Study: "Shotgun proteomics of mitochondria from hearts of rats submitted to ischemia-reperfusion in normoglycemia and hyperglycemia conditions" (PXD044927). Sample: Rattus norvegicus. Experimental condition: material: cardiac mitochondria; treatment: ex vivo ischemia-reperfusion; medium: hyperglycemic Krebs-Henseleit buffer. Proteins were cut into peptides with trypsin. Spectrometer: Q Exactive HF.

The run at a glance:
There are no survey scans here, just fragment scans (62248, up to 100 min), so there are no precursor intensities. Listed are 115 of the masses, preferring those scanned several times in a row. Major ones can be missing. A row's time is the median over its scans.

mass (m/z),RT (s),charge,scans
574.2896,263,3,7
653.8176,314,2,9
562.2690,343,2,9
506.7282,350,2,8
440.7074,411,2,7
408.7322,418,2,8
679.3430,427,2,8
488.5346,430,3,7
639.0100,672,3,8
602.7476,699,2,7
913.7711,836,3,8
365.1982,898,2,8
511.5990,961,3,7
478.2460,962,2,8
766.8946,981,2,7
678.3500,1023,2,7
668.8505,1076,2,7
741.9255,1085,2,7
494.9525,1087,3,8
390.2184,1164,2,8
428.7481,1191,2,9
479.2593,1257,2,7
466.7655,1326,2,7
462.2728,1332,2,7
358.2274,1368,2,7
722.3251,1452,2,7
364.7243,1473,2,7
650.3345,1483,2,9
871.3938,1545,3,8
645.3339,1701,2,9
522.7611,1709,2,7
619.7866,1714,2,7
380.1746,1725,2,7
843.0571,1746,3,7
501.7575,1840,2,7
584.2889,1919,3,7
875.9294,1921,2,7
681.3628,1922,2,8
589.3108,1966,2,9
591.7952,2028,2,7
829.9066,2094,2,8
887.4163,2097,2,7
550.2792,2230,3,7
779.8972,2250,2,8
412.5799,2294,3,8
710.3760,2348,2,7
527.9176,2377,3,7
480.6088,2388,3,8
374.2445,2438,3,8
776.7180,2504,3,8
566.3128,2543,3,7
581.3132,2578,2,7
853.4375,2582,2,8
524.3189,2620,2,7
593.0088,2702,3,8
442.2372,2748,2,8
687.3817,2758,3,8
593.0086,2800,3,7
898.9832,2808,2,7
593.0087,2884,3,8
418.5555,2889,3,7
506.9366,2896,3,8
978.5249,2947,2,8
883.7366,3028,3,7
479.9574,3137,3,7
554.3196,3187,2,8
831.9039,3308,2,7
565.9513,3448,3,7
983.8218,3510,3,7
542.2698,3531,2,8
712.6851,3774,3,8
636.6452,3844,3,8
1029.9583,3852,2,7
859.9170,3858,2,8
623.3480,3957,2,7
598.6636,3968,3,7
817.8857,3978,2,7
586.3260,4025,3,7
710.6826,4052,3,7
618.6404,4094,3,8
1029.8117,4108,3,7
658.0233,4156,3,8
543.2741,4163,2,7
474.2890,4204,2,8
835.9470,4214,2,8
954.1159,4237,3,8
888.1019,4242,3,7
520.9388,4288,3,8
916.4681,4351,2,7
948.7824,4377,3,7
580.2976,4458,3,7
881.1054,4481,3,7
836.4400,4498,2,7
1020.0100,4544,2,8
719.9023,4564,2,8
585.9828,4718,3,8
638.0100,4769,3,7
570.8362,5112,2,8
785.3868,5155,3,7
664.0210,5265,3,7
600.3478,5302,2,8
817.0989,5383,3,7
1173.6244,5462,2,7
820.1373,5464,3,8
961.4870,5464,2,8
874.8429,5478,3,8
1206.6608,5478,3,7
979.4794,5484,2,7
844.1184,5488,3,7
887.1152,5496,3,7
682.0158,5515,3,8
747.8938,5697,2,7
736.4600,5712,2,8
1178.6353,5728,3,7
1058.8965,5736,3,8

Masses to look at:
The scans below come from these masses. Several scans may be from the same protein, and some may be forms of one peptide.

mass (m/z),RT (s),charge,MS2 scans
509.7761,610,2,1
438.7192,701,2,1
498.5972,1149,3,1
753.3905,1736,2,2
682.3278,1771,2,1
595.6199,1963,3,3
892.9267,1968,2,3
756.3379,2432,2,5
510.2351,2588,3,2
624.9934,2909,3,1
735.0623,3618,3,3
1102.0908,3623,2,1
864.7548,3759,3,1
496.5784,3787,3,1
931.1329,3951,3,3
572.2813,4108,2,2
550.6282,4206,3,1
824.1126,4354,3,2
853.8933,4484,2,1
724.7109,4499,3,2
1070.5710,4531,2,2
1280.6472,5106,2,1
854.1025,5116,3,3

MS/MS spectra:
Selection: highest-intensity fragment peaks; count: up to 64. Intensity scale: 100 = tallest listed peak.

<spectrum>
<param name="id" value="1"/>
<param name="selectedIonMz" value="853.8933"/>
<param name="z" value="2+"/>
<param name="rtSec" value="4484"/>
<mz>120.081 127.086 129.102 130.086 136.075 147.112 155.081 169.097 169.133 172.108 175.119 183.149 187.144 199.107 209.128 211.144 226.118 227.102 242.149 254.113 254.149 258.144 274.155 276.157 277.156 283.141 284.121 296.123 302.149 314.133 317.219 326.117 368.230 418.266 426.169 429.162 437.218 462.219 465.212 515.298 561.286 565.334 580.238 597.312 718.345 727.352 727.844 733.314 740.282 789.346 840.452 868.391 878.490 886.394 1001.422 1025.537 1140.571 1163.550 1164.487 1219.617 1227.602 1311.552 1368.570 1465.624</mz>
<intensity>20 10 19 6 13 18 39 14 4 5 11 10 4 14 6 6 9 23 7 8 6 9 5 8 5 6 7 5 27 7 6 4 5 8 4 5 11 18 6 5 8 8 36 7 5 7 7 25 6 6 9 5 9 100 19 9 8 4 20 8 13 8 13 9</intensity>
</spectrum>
Assignments: 147.112 (y1), 276.157 (y2), 462.219 (y4), 561.286 (y5), 789.346 (y6), 886.394 (y7), 1001.422 (y8), 1164.487 (y9), 1311.552 (y10), 1368.570 (y11), 1465.624 (y12), 733.314 (y12++), 242.149 (b3), 129.102 (y1-H2O), 130.086 (y1-NH3), 258.144 (y2-H2O), 868.391 (y7-H2O), 127.086 (internal PG-CO), 155.081 (internal PG), 183.149 (internal LP-CO), 211.144 (internal LP), 302.149 (internal PGF), 326.117 (internal PC[Nethylmaleimide]), 465.212 (internal PGFY), 580.238 (internal PGFYD), 120.081 (imm. F), 136.075 (imm. Y)
Top hit: AGLPGFYDPC[Nethylmaleimide]VGEEK (prob. 0.99)
From: DnaJ homolog subfamily C member 11 (Dnajc11, A6IUF7)

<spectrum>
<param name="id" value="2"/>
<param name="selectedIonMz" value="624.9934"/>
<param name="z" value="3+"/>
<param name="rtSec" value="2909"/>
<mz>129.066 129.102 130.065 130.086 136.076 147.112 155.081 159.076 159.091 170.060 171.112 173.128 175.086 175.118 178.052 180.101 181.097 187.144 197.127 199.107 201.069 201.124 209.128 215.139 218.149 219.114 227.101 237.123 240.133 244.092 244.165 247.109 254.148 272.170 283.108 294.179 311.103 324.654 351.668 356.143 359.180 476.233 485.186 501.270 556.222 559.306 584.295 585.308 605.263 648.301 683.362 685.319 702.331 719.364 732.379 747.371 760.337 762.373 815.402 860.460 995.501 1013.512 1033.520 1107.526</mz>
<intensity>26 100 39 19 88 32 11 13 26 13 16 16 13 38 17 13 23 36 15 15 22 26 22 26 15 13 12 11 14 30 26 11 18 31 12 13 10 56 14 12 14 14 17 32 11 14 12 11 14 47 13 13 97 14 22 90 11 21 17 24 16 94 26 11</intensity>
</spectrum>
Assignments: 147.112 (y1), 218.149 (y2), 476.233 (y4), 702.331 (y6), 351.668 (y6++), 815.402 (y7), 1013.512 (y9), 501.270 (b5), 648.301 (b6), 324.654 (b6++), 747.371 (b7), 860.460 (b8), 129.102 (y1-H2O), 130.086 (y1-NH3), 201.124 (y2-NH3), 995.501 (y9-H2O), 356.143 (internal PEE), 485.186 (internal PEEE), 556.222 (internal PEEEA)
Top hit: KGESVM[Oxidation]VLPTLPEEEAK (prob. 0.99)
From: Peroxiredoxin-6 (Prdx6, O35244)

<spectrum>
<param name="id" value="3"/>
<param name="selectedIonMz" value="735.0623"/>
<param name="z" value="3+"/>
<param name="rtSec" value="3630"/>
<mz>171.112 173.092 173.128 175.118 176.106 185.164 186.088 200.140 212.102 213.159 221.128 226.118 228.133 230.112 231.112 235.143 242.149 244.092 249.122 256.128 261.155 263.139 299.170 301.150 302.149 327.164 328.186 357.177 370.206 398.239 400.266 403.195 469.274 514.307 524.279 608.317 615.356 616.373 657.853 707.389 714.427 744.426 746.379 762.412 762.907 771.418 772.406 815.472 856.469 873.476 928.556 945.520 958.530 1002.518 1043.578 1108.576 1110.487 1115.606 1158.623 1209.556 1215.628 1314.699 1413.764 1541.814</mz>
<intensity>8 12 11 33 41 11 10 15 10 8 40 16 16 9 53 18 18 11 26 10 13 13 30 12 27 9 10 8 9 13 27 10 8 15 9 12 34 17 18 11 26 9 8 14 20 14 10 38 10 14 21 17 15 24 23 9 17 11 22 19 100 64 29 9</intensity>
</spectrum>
Assignments: 175.118 (y1), 400.266 (y3), 514.307 (y4), 615.356 (y5), 714.427 (y6), 815.472 (y7), 928.556 (y8), 1043.578 (y9), 1215.628 (y11), 608.317 (y11++), 1314.699 (y12), 657.853 (y12++), 1413.764 (y13), 707.389 (y13++), 1541.814 (y14), 771.418 (y14++), 856.469 (y16++), 249.122 (b2), 762.412 (y14-H2O++), 762.907 (y14-NH3++), 231.112 (b2-H2O), 302.149 (b3-H2O), 403.195 (b4-H2O), 221.128 (a2), 171.112 (internal GI), 173.092 (internal TA), 200.140 (internal QV-CO), 212.102 (internal NP), 228.133 (internal QV), 230.112 (internal TAG), 242.149 (internal IQ), 299.170 (internal GIQ), 301.150 (internal ATAG), 370.206 (internal AGIQ), 398.239 (internal GIQV)
Top hit: FTATAGIQVVGDDLTVTNPKR (prob. 0.99)
From: Alpha-enolase (Eno1, P04764)

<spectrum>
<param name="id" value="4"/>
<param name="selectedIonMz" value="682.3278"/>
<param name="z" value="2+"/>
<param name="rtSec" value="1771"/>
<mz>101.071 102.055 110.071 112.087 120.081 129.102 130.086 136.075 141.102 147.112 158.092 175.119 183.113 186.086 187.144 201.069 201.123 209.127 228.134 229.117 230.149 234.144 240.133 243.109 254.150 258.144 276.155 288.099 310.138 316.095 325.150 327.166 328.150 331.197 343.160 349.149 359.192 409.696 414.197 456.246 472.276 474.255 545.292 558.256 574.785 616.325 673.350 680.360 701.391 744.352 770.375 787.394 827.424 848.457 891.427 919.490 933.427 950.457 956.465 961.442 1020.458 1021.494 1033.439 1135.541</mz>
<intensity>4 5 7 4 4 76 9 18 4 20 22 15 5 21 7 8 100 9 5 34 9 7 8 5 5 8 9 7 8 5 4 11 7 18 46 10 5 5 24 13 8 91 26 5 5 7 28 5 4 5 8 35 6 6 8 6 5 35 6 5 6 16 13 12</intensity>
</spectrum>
Assignments: 147.112 (y1), 276.155 (y2), 474.255 (y4), 545.292 (y5), 616.325 (y6), 673.350 (y7), 787.394 (y8), 950.457 (y9), 1021.494 (y10), 1135.541 (y11), 229.117 (b2), 343.160 (b3), 414.197 (b4), 129.102 (y1-H2O), 130.086 (y1-NH3), 258.144 (y2-H2O), 359.192 (y3-H2O), 456.246 (y4-H2O), 933.427 (y9-NH3), 325.150 (b3-H2O), 201.123 (a2), 158.092 (internal NA-CO), 186.086 (internal NA), 228.134 (internal IN), 240.133 (internal AAP), 243.109 (internal NGA), 310.138 (internal PTE-H2O), 328.150 (internal PTE), 349.149 (internal NAY), 102.055 (imm. E), 136.075 (imm. Y)
Top hit: DINAYNGAAPTEK (prob. 0.99)
From: Peroxiredoxin-6 (Prdx6, O35244)
Probable second peptide in the scan: C[Nethylmaleimide]SEAFVRDPSK (2+, m/z 682.32): 234.144 (y2), 316.095 (b2), 331.197 (y3), 701.391 (y6), 848.457 (y7), 1033.439 (b8)

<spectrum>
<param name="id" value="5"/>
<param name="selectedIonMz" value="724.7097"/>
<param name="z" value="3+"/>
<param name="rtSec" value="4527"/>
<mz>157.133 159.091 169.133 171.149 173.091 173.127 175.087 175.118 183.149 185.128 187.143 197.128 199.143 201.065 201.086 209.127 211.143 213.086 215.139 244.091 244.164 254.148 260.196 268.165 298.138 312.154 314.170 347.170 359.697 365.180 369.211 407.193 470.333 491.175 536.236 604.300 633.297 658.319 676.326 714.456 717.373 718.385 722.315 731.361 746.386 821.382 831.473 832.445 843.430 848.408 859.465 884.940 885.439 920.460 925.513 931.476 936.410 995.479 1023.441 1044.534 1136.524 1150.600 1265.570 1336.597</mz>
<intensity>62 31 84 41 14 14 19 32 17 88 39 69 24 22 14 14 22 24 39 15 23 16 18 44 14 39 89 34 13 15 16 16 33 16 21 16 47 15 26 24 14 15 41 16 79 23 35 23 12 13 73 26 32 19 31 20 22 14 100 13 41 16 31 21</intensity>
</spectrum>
Assignments: 365.180 (y2), 676.326 (y5), 848.408 (y7), 1044.534 (y9), 199.143 (b2), 314.170 (b3), 347.170 (y2-H2O), 658.319 (y5-H2O), 171.149 (a2), 159.091 (imm. W)
Top hit: VVDSLQLTASNPVATPVDW[Dioxidation]K (prob. 0.35)
From: Peroxiredoxin-6 (Prdx6, O35244), if the peptide is right

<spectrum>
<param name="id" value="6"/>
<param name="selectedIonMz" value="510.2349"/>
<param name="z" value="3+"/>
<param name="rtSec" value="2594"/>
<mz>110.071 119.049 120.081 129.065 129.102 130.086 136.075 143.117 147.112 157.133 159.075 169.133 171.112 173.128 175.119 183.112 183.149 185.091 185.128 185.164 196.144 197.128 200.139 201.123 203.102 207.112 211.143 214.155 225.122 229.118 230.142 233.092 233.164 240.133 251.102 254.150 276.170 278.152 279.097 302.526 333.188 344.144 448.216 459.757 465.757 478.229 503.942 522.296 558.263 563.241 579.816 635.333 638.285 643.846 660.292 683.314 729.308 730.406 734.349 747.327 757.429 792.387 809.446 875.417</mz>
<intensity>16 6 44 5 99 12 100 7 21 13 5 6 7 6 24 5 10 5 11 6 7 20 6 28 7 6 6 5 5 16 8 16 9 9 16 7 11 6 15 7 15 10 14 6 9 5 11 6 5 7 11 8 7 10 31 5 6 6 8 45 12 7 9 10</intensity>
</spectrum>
Assignments: 175.119 (y1), 333.188 (y3), 448.216 (y4), 563.241 (y5), 660.292 (y6), 747.327 (y7), 875.417 (y8), 683.314 (y12++), 279.097 (b2), 729.308 (y7-H2O), 251.102 (a2), 344.144 (internal DLD), 478.229 (internal DFKS), 120.081 (imm. F), 136.075 (imm. Y)
Top hit: YDLDFKSPDDASR (prob. 0.99)
From: Alpha-enolase (Eno1, P04764)

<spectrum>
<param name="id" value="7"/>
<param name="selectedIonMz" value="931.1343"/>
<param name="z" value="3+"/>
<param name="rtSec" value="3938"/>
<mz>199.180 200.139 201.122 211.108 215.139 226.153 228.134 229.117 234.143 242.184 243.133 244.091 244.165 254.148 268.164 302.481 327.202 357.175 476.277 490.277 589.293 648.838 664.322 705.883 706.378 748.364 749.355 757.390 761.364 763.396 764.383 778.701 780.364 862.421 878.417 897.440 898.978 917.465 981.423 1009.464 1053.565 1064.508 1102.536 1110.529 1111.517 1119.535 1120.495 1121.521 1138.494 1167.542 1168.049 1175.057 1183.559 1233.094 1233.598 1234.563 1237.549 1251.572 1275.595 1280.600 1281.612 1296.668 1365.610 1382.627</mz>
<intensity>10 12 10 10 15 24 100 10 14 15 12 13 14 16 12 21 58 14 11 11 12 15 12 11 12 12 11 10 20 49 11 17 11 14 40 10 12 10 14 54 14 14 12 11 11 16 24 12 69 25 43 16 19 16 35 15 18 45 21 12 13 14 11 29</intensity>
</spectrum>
Assignments: 234.143 (y2), 476.277 (y4), 706.378 (y6), 763.396 (y7), 878.417 (y8), 1009.464 (y9), 1138.494 (y10), 1251.572 (y11), 1382.627 (y12), 748.364 (y13++), 1183.559 (y20++), 1233.094 (y21++), 228.134 (b2), 327.202 (b3), 1296.668 (b11), 648.838 (b11++), 1120.495 (y10-H2O), 1233.598 (y11-H2O), 1234.563 (y11-NH3), 1365.610 (y12-NH3), 1110.529 (y19-NH3++), 1175.057 (y20-NH3++), 211.108 (b2-NH3), 200.139 (a2), 201.122 (internal VE-CO), 215.139 (internal IE-CO), 229.117 (internal VE), 242.184 (internal KI), 243.133 (internal IE), 244.091 (internal DQ), 357.175 (internal VEQ)
Top hit: LNVVEQEKIDQLMIEMDGTENKSK (prob. 0.99)
From: Alpha-enolase (Eno1, P04764)

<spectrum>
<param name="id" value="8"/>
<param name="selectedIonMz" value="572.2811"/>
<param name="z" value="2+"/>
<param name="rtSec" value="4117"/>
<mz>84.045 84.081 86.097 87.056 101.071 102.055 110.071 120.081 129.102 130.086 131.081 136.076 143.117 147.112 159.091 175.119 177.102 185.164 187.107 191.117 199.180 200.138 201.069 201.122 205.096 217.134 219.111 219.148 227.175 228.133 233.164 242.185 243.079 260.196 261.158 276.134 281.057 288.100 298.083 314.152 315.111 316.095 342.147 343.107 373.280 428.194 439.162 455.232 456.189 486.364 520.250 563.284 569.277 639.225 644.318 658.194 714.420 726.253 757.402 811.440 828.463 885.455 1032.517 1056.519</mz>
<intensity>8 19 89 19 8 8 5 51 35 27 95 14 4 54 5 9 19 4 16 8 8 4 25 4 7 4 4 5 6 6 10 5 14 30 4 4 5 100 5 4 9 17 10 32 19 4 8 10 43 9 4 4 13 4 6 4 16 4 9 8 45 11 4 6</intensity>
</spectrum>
Assignments: 147.112 (y1), 260.196 (y2), 373.280 (y3), 486.364 (y4), 714.420 (y5), 828.463 (y6), 1056.519 (y7), 316.095 (b2), 658.194 (b4), 129.102 (y1-H2O), 130.086 (y1-NH3), 242.185 (y2-H2O), 811.440 (y6-NH3), 520.250 (y7-NH3++), 298.083 (b2-H2O), 288.100 (a2), 199.180 (internal LL-CO), 227.175 (internal LL), 314.152 (internal C[Nethylmaleimide]L-CO), 315.111 (internal C[Nethylmaleimide]N-CO), 342.147 (internal C[Nethylmaleimide]L), 343.107 (internal C[Nethylmaleimide]N), 455.232 (internal C[Nethylmaleimide]LL), 456.189 (internal NC[Nethylmaleimide]L), 569.277 (internal NC[Nethylmaleimide]LL), 84.081 (imm. K-NH3), 86.097 (imm. L/I), 87.056 (imm. N)
Top hit: SC[Nethylmaleimide]NC[Nethylmaleimide]LLLK (prob. 0.99)
From: Alpha-enolase (Eno1, P04764)

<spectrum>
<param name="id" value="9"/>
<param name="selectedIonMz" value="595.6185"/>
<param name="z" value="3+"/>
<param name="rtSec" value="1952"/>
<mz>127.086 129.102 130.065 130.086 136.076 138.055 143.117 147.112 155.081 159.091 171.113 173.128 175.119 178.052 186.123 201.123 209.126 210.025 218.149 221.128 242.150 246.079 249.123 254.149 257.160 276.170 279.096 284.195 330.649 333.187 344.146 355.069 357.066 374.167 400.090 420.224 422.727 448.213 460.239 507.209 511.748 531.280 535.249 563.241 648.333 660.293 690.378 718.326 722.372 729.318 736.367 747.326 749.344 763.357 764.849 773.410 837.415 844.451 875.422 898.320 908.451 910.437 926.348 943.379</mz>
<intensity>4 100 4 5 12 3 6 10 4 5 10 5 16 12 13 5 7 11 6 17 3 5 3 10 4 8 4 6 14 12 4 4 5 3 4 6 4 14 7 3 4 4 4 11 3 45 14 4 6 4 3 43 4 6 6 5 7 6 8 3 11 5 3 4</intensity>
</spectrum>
Against scan 6, this peptide measures about 256.15 Da heavier. Shared peaks include that scan's y1, y3, y4, y5, y6, y7 and y8. Moved by the same mass: that scan's b2 to 535.249 (b5 here).
Assignments: 175.119 (y1), 333.187 (y3), 448.213 (y4), 563.241 (y5), 660.293 (y6), 330.649 (y6++), 747.326 (y7), 374.167 (y7++), 875.422 (y8), 511.748 (y9++), 764.849 (y13++), 257.160 (b3), 420.224 (b4), 535.249 (b5), 648.333 (b6), 763.357 (b7), 910.437 (b8), 729.318 (y7-H2O), 718.326 (b13-NH3++), 344.146 (internal DLD), 507.209 (internal YDLD), 136.076 (imm. Y)
Top hit: AGKYDLDFKSPDDASR (prob. 0.99)
From: Alpha-enolase (Eno1, P04764)

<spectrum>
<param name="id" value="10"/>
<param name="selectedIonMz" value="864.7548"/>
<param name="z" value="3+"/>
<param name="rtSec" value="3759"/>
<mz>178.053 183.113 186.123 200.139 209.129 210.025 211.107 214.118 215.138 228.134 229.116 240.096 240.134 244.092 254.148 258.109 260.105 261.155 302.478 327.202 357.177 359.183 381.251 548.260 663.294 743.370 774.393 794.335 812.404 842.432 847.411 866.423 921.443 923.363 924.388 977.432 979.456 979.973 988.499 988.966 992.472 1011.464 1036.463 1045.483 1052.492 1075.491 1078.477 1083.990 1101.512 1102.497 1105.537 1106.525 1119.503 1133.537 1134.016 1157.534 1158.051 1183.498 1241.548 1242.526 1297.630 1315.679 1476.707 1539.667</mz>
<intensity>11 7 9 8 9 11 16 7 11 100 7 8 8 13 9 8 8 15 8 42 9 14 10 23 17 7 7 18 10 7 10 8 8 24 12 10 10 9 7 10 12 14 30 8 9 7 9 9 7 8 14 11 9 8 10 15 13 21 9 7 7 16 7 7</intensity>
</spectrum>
Compared with scan 7, this peptide measures about 199.14 Da lighter. Recurring here: scan 7's b2 and b3. Shifted by that mass, divided by the ion's charge: that scan's y12 to 1183.498 (y10 here), y20++ to 1083.990 (y18++ here), y21++ to 1133.537 (y19++ here).
Assignments: 261.155 (y2), 548.260 (y5), 663.294 (y6), 794.335 (y7), 923.363 (y8), 1036.463 (y9), 1183.498 (y10), 1539.667 (y13), 1083.990 (y18++), 1133.537 (y19++), 228.134 (b2), 327.202 (b3), 812.404 (b7), 1119.503 (y10-CH4SO), 1075.491 (y18-NH3++), 211.107 (b2-NH3), 1157.534 (b20-H2O++), 1158.051 (b20-NH3++), 200.139 (a2), 186.123 (internal NV-CO), 214.118 (internal NV), 229.116 (internal VE), 240.096 (internal EQ-H2O), 244.092 (internal DQ), 258.109 (internal EQ), 357.177 (internal VEQ)
Top hit: LNVVEQEKIDQLM[Oxidation]IEMDGTENK (prob. 0.99)
From: Alpha-enolase (Eno1, P04764)

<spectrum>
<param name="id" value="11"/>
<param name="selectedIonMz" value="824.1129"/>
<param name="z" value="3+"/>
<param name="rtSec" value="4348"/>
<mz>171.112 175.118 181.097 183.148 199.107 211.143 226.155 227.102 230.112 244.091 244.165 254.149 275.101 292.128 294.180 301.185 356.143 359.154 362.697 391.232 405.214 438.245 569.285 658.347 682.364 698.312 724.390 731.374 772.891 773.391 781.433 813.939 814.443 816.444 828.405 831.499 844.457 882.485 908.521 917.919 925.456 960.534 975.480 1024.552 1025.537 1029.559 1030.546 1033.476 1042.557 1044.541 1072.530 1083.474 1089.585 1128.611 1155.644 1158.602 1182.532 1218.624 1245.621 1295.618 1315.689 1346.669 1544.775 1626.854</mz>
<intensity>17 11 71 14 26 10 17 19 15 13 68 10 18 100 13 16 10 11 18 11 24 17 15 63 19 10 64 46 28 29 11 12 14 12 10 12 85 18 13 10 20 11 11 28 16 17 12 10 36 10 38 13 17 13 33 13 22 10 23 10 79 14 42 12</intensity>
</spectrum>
Assignments: 244.165 (y2), 391.232 (y3), 831.499 (y7), 960.534 (y8), 1089.585 (y9), 1218.624 (y10), 1315.689 (y11), 658.347 (y11++), 1626.854 (y14), 813.939 (y14++), 731.374 (b7), 844.457 (b8), 1042.557 (b10), 1155.644 (b11), 226.155 (y2-H2O), 1024.552 (b10-H2O), 1025.537 (b10-NH3), 682.364 (b13-H2O++), 975.480 (b18-NH3++), 356.143 (internal PEE), 814.443 (y14++ M+1)
Top hit: KGESVMVLPTLPEEEAKQLFPK (prob. 0.90)
From: Peroxiredoxin-6 (Prdx6, O35244)
Probable second peptide in the scan: YQLYTGAEPTTSEFTVLMHGPK (3+, m/z 824.07): 292.128 (b2), 301.185 (y3), 405.214 (b3), 438.245 (y4), 569.285 (y5), 781.433 (y7), 882.485 (y8), 1029.559 (y9), 1245.621 (y11), 1346.669 (y12), 1544.775 (y14)

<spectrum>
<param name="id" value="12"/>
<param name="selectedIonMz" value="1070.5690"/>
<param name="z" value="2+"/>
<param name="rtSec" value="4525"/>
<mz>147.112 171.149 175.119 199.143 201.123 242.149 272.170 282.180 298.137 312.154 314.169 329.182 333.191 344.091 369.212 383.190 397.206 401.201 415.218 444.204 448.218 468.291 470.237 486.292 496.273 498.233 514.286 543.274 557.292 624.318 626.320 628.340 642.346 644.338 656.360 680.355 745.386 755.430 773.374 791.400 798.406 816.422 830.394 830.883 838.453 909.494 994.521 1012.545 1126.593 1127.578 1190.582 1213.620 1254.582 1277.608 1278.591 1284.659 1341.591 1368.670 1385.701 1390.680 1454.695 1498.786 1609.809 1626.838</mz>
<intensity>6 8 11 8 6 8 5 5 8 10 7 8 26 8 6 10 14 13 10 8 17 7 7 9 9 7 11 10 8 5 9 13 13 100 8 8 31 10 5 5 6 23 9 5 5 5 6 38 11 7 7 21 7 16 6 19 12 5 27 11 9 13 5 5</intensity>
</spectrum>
Assignments: 147.112 (y1), 333.191 (y2), 448.218 (y3), 644.338 (y5), 745.386 (y6), 816.422 (y7), 1012.545 (y9), 1126.593 (y10), 1213.620 (y11), 1284.659 (y12), 1385.701 (y13), 1498.786 (y14), 1626.838 (y15), 199.143 (b2), 314.169 (b3), 401.201 (b4), 514.286 (b5), 642.346 (b6), 755.430 (b7), 798.406 (y7-H2O), 1368.670 (y13-NH3), 1609.809 (y15-NH3), 383.190 (b4-H2O), 496.273 (b5-H2O), 909.494 (b9-H2O), 171.149 (a2), 486.292 (a5), 201.123 (internal SL), 242.149 (internal LQ), 312.154 (internal PVD), 329.182 (internal SLQ), 369.212 (internal PVAT), 415.218 (internal VDSL), 444.204 (internal DSLQ), 498.233 (internal PVDW)
Top hit: VVDSLQLTASNPVATPVDWK (prob. 0.99)
From: Peroxiredoxin-6 (Prdx6, O35244)
Probable second peptide in the scan: C[Nethylmaleimide]DIDIRKDLYANNVLSGGTTM[Oxidation]YPGIADR (3+, m/z 1071.51): 175.119 (y1), 344.091 (b2), 628.340 (y6), 791.400 (y7), 1254.582 (y12), 1454.695 (y14)

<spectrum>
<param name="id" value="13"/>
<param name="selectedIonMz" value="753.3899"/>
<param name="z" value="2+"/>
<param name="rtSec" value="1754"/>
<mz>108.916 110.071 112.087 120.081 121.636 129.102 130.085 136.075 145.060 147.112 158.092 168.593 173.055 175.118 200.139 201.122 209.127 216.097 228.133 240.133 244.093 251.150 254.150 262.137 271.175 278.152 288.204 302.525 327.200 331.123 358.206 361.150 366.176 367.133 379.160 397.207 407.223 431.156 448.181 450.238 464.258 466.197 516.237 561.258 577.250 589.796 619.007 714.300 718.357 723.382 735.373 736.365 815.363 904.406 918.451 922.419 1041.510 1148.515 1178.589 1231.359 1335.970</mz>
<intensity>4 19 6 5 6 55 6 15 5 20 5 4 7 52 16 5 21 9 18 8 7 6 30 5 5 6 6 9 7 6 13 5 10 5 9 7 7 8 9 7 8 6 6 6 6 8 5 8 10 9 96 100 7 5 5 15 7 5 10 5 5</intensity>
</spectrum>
Assignments: none made
Top hit: not identified

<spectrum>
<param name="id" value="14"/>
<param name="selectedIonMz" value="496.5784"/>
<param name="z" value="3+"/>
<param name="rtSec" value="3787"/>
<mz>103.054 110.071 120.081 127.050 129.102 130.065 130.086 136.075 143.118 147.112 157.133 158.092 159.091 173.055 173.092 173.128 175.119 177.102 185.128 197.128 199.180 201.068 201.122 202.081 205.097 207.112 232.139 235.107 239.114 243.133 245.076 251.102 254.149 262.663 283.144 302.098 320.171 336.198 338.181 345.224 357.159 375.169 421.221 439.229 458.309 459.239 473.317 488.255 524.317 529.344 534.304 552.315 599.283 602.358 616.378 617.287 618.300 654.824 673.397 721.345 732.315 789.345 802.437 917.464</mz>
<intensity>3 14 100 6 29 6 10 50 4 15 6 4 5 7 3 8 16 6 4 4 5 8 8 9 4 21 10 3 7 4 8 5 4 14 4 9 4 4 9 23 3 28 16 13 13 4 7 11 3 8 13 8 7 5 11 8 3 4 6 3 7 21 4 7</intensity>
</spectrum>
Assignments: 147.112 (y1), 375.169 (y2), 488.255 (y3), 617.287 (y4), 732.315 (y5), 789.345 (y6), 201.122 (b2), 338.181 (b3), 439.229 (b4), 552.315 (b5), 129.102 (y1-H2O), 130.086 (y1-NH3), 357.159 (y2-H2O), 599.283 (y4-H2O), 320.171 (b3-H2O), 421.221 (b4-H2O), 534.304 (b5-H2O), 173.128 (a2), 524.317 (a5), 173.055 (internal GD), 177.102 (internal FG-CO), 205.097 (internal FG), 239.114 (internal HT), 243.133 (internal EL), 245.076 (internal DE), 302.098 (internal GDE), 110.071 (imm. H), 120.081 (imm. F)
Top hit: SLHTLFGDELC[Nethylmaleimide]K (prob. 0.99)
From: Albumin (ALB, P02769, Bos taurus), a common contaminant

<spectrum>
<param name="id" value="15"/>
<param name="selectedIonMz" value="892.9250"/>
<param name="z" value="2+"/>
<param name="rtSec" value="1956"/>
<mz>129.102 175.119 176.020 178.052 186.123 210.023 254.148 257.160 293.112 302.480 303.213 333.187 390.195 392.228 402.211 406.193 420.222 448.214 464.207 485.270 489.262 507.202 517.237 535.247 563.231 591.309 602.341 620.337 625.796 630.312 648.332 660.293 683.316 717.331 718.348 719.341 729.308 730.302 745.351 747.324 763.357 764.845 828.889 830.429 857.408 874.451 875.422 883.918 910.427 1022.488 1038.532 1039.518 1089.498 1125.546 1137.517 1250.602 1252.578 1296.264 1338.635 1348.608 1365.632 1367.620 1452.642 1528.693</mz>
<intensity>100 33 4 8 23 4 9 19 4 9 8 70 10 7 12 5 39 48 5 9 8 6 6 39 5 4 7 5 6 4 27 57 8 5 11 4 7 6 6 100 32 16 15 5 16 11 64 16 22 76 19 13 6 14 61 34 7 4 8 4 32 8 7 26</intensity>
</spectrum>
The same neutral mass as scan 9, at another charge and at about the same time. Shared peaks include scan 9's b8, y1, y3, y4, y6, y7, y8 and y13++.
Assignments: 175.119 (y1), 333.187 (y3), 448.214 (y4), 660.293 (y6), 747.324 (y7), 875.422 (y8), 1022.488 (y9), 1137.517 (y10), 1250.602 (y11), 625.796 (y11++), 1365.632 (y12), 683.316 (y12++), 1528.693 (y13), 764.845 (y13++), 828.889 (y14++), 857.408 (y15++), 257.160 (b3), 420.222 (b4), 535.247 (b5), 648.332 (b6), 763.357 (b7), 910.427 (b8), 1038.532 (b9), 1125.546 (b10), 1452.642 (b13), 729.308 (y7-H2O), 730.302 (y7-NH3), 1348.608 (y12-NH3), 402.211 (b4-H2O), 517.237 (b5-H2O), 630.312 (b6-H2O), 745.351 (b7-H2O), 392.228 (a4), 620.337 (a6), 883.918 (precursor-H2O++), 186.123 (internal GK)
Top hit: AGKYDLDFKSPDDASR (prob. 0.99)
From: Alpha-enolase (Eno1, P04764)

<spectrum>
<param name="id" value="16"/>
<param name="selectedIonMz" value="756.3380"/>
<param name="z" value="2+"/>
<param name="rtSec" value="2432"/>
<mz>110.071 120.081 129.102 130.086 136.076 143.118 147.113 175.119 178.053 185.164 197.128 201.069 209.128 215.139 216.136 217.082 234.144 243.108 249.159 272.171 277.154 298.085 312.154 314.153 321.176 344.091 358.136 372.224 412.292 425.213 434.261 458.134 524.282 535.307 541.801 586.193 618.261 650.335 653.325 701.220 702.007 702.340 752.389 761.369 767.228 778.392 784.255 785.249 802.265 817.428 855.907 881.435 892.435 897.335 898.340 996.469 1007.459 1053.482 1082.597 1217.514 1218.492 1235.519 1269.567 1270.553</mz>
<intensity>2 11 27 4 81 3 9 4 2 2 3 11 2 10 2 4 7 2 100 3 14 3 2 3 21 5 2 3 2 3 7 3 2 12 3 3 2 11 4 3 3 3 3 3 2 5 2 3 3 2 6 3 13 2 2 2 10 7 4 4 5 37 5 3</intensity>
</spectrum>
Assignments: 147.113 (y1), 234.144 (y2), 321.176 (y3), 434.261 (y4), 535.307 (y5), 650.335 (y6), 778.392 (y7), 892.435 (y8), 1007.459 (y9), 1235.519 (y10), 618.261 (y10++), 277.154 (b2), 129.102 (y1-H2O), 130.086 (y1-NH3), 216.136 (y2-H2O), 761.369 (y7-NH3), 1217.514 (y10-H2O), 1218.492 (y10-NH3), 249.159 (a2), 197.128 (internal TI-H2O), 215.139 (internal TI), 217.082 (internal DT), 243.108 (internal NQ), 344.091 (internal C[Nethylmaleimide]D), 358.136 (internal DNQ), 458.134 (internal C[Nethylmaleimide]DN), 586.193 (internal C[Nethylmaleimide]DNQ), 136.076 (imm. Y)
Top hit: YIC[Nethylmaleimide]DNQDTISSK (prob. 0.99)
From: Albumin (ALB, P02769, Bos taurus), a common contaminant

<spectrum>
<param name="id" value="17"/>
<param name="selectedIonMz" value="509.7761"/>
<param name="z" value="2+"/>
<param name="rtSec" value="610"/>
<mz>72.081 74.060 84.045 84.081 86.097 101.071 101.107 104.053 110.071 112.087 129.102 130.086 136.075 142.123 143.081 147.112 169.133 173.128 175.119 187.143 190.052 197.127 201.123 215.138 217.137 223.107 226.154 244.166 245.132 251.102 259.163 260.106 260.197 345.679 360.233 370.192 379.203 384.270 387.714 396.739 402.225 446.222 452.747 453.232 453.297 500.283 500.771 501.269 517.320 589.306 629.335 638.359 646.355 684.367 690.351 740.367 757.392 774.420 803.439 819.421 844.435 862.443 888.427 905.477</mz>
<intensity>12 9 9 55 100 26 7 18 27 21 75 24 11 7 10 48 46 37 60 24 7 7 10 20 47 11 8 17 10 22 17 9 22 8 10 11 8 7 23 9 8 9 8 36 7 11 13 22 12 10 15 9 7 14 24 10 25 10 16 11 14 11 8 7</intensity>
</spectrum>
Assignments: 175.119 (y1), 517.320 (y4), 259.163 (y4++), 774.420 (y6), 387.714 (y6++), 453.232 (y7++), 245.132 (b2), 844.435 (b7), 629.335 (y5-NH3), 757.392 (y6-NH3), 379.203 (y6-NH3++), 888.427 (y7-NH3), 217.137 (a2), 500.771 (precursor-H2O++), 72.081 (imm. V), 84.045 (imm. E-H2O), 86.097 (imm. L/I), 101.071 (imm. Q), 104.053 (imm. M), 112.087 (imm. R-NH3)
Top hit: LMQESVRR (prob. 0.99)
From: DnaJ homolog subfamily C member 11 (Dnajc11, A6IUF7)

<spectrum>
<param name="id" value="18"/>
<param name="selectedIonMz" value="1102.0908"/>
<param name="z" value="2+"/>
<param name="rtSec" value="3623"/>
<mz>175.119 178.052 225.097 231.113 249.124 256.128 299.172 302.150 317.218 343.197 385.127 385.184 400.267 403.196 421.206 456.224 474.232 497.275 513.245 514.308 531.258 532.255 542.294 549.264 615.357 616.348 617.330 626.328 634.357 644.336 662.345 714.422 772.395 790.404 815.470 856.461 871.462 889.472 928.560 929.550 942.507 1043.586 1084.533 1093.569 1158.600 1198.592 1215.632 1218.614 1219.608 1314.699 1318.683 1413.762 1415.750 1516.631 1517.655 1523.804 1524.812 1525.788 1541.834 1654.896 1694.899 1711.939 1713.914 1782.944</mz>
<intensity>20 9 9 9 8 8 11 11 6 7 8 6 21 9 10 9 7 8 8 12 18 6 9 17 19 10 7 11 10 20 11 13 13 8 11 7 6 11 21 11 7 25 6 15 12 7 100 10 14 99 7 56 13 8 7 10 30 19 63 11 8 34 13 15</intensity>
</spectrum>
Same neutral mass as scan 3, in a different charge state and at about the same time. The peaks in common include scan 3's y7, y8, y9, y11, y12, y13, y14 and y16++.
Assignments: 175.119 (y1), 400.267 (y3), 514.308 (y4), 615.357 (y5), 714.422 (y6), 815.470 (y7), 928.560 (y8), 1043.586 (y9), 1158.600 (y10), 1215.632 (y11), 1314.699 (y12), 1413.762 (y13), 1541.834 (y14), 1654.896 (y15), 1711.939 (y16), 856.461 (y16++), 1782.944 (y17), 942.507 (y18++), 249.124 (b2), 421.206 (b4), 549.264 (b6), 662.345 (b7), 790.404 (b8), 889.472 (b9), 497.275 (y4-NH3), 1198.592 (y11-NH3), 1523.804 (y14-H2O), 1524.812 (y14-NH3), 1694.899 (y16-NH3), 231.113 (b2-H2O), 302.150 (b3-H2O), 403.196 (b4-H2O), 474.232 (b5-H2O), 531.258 (b6-H2O), 644.336 (b7-H2O), 772.395 (b8-H2O), 871.462 (b9-H2O), 634.357 (a7), 1093.569 (precursor-NH3++), 299.172 (internal GIQ), 343.197 (internal TAGI)
Top hit: FTATAGIQVVGDDLTVTNPKR (prob. 0.99)
From: Alpha-enolase (Eno1, P04764)

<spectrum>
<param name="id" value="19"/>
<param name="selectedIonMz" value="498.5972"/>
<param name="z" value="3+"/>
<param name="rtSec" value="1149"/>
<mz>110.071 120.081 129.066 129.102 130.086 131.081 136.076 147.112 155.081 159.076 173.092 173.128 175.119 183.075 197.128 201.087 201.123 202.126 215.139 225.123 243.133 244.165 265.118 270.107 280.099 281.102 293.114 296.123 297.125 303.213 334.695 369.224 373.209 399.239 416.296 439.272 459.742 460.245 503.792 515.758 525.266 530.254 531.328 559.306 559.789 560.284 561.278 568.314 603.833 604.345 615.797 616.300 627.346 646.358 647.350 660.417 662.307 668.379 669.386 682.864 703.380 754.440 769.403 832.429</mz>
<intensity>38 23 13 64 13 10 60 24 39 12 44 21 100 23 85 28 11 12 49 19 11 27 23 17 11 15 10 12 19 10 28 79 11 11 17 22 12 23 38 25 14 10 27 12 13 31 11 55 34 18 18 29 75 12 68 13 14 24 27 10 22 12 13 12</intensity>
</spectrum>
Assignments: 175.119 (y1), 439.272 (y7++), 503.792 (y8++), 568.314 (y9++), 603.833 (y10++), 647.350 (y11++), 682.864 (y12++), 201.087 (b2), 559.306 (y9-H2O++), 183.075 (b2-H2O), 270.107 (b3-H2O), 173.092 (a2), 136.076 (imm. Y)
Top hit: EASAEELKAAYRR (prob. 0.99)
From: DnaJ homolog subfamily C member 11 (Dnajc11, A6IUF7)

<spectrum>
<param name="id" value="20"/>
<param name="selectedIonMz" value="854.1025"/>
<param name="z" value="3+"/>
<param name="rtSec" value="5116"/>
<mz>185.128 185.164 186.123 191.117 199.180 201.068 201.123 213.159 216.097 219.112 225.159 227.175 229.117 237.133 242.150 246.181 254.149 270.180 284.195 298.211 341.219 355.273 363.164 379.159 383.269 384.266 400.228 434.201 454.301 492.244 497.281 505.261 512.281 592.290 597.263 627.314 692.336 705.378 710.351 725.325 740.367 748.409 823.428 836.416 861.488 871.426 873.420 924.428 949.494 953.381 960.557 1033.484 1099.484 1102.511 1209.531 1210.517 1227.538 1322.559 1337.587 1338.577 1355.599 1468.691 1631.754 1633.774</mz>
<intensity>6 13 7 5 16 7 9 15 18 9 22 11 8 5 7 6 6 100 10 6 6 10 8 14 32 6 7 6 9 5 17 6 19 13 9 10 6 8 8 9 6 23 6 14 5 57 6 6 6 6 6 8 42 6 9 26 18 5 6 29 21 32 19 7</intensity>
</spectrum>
Assignments: 246.181 (y2), 512.281 (y4), 627.314 (y5), 871.426 (y7), 1099.484 (y8), 1227.538 (y9), 1355.599 (y10), 1468.691 (y11), 1631.754 (y12), 270.180 (b3), 383.269 (b4), 1209.531 (y9-H2O), 1210.517 (y9-NH3), 1337.587 (y10-H2O), 1338.577 (y10-NH3), 185.128 (internal IA), 185.164 (internal LV-CO), 191.117 (internal AF-CO), 199.180 (internal LI-CO), 213.159 (internal LV), 216.097 (internal SQ), 219.112 (internal AF), 227.175 (internal LI), 237.133 (internal HV), 242.150 (internal LQ), 298.211 (internal LIA), 363.164 (internal FSQ), 379.159 (internal SQY), 434.201 (internal AFSQ), 492.244 (internal SQYL), 725.325 (internal PFDEHV)
Top hit: GLVLIAFSQYLQQC[Nethylmaleimide]PFDEHVK (prob. 0.99)
From: Albumin (ALB, P02769, Bos taurus), a common contaminant

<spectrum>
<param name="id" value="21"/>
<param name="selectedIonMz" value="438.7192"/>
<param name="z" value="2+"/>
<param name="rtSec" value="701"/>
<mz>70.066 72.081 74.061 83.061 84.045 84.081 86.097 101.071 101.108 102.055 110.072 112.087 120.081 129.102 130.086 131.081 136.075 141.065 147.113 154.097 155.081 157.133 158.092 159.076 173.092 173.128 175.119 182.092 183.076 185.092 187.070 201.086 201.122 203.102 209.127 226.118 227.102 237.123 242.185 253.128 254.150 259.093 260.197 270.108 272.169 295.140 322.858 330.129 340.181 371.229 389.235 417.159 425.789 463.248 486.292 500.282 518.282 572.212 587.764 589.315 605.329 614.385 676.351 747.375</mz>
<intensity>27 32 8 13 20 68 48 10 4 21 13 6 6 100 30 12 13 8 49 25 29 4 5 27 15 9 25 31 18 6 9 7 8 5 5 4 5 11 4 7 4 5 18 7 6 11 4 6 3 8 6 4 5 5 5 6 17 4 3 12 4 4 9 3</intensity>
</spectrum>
Assignments: 147.113 (y1), 260.197 (y2), 389.235 (y3), 518.282 (y4), 589.315 (y5), 676.351 (y6), 747.375 (y7), 201.086 (b2), 129.102 (y1-H2O), 130.086 (y1-NH3), 242.185 (y2-H2O), 371.229 (y3-H2O), 183.076 (b2-H2O), 270.108 (b3-H2O), 102.055 (a1), 173.092 (a2), 330.129 (internal AEE), 417.159 (internal SAEE), 84.045 (imm. E-H2O), 84.081 (imm. K-NH3), 86.097 (imm. L/I), 101.108 (imm. K)
Top hit: EASAEELK (prob. 0.99)
From: DnaJ homolog subfamily C member 11 (Dnajc11, A6IUF7)

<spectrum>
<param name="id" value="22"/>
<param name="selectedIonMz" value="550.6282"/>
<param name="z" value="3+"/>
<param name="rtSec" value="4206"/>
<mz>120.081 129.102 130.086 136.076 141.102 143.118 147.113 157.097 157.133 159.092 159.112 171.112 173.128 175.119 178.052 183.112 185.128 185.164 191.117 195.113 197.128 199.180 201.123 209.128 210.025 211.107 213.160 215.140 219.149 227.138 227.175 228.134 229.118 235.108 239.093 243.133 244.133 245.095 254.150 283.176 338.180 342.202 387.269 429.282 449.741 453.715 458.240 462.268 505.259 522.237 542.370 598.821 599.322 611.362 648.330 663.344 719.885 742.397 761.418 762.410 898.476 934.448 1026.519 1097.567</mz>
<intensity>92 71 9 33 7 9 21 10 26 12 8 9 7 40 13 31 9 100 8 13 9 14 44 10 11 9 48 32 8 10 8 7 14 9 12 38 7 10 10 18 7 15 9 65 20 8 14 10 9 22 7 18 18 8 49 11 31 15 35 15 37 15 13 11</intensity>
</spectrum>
Assignments: none made
Top hit: no reliable match

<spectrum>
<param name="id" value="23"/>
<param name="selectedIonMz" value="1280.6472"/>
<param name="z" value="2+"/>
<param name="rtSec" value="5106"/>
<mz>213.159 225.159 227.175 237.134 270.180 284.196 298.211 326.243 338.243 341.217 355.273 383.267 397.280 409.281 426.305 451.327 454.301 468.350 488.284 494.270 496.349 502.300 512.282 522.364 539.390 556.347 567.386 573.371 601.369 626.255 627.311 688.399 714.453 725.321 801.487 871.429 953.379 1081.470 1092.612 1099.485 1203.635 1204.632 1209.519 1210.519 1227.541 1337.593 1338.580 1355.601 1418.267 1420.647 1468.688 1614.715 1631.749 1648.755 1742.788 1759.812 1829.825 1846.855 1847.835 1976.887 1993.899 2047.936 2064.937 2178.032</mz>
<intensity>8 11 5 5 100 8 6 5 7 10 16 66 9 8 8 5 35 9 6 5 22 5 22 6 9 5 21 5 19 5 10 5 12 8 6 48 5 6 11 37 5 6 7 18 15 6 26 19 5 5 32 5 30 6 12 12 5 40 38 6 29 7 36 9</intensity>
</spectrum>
Same neutral mass as scan 20, in a different charge state and at about the same time. The peaks in common include scan 20's y4, y5, y7, y8, y9, y10, y11 and y12.
Assignments: 512.282 (y4), 627.311 (y5), 871.429 (y7), 1099.485 (y8), 1227.541 (y9), 1355.601 (y10), 1468.688 (y11), 1631.749 (y12), 1759.812 (y13), 1846.855 (y14), 1993.899 (y15), 2064.937 (y16), 270.180 (b3), 383.267 (b4), 496.349 (b5), 567.386 (b6), 714.453 (b7), 801.487 (b8), 1092.612 (b10), 2178.032 (b18), 494.270 (y4-H2O), 1081.470 (y8-H2O), 1210.519 (y9-NH3), 1337.593 (y10-H2O), 1338.580 (y10-NH3), 1614.715 (y12-NH3), 1742.788 (y13-NH3), 1829.825 (y14-NH3), 1976.887 (y15-NH3), 2047.936 (y16-NH3), 355.273 (a4), 539.390 (a6), 213.159 (internal LV), 227.175 (internal LI), 237.134 (internal HV), 298.211 (internal LIA), 326.243 (internal LVL), 397.280 (internal VLIA), 626.255 (internal PFDEH), 725.321 (internal PFDEHV)
Top hit: GLVLIAFSQYLQQC[Nethylmaleimide]PFDEHVK (prob. 0.99)
From: Albumin (ALB, P02769, Bos taurus), a common contaminant

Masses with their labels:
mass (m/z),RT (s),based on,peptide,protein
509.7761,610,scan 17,LMQESVRR,Dnajc11
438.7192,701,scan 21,EASAEELK,Dnajc11
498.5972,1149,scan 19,EASAEELKAAYRR,Dnajc11
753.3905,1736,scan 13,unknown,-
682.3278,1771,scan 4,DINAYNGAAPTEK,Prdx6
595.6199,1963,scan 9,AGKYDLDFKSPDDASR,Eno1
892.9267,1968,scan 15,AGKYDLDFKSPDDASR,Eno1
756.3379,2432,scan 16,YIC[Nethylmaleimide]DNQDTISSK,"ALB of Bos taurus, a contaminant"
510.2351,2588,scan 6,YDLDFKSPDDASR,Eno1
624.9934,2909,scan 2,KGESVM[Oxidation]VLPTLPEEEAK,Prdx6
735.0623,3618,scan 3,FTATAGIQVVGDDLTVTNPKR,Eno1
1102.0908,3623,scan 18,FTATAGIQVVGDDLTVTNPKR,Eno1
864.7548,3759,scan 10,LNVVEQEKIDQLM[Oxidation]IEMDGTENK,Eno1
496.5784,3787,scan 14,SLHTLFGDELC[Nethylmaleimide]K,"ALB of Bos taurus, a contaminant"
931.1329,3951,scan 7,LNVVEQEKIDQLMIEMDGTENKSK,Eno1
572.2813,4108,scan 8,SC[Nethylmaleimide]NC[Nethylmaleimide]LLLK,Eno1
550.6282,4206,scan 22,unknown,-
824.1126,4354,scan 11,KGESVMVLPTLPEEEAKQLFPK,Prdx6
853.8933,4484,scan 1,AGLPGFYDPC[Nethylmaleimide]VGEEK,Dnajc11
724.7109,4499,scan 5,VVDSLQLTASNPVATPVDW[Dioxidation]K (only a guess),"Prdx6, if the peptide is right"
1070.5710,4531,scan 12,VVDSLQLTASNPVATPVDWK,Prdx6
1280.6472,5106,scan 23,GLVLIAFSQYLQQC[Nethylmaleimide]PFDEHVK,"ALB of Bos taurus, a contaminant"
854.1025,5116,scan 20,GLVLIAFSQYLQQC[Nethylmaleimide]PFDEHVK,"ALB of Bos taurus, a contaminant"

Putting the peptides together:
- Scans 1, 17, 19 and 21: 4 peptides of DnaJ homolog subfamily C member 11 (Dnajc11, A6IUF7). These scans cover residues 24-36, 444-451 and 509-523 of its 559 residues.
- Scans 2, 4, 11 and 12: 4 peptides of Peroxiredoxin-6 (Prdx6, O35244). These scans cover residues 85-97 and 163-204 of its 224 residues. Scan 5 may belong here too.
- Scans 3, 6, 7, 8, 9, 10, 15 and 18: 6 peptides of Alpha-enolase (Eno1, P04764). These scans cover residues 82-105, 254-269, 307-327 and 336-343 of its 434 residues.
- Scans 14, 16, 20 and 23: 3 peptides of Albumin (ALB, P02769, Bos taurus), a common contaminant. These scans cover residues 45-65, 89-100 and 286-297 of its 607 residues.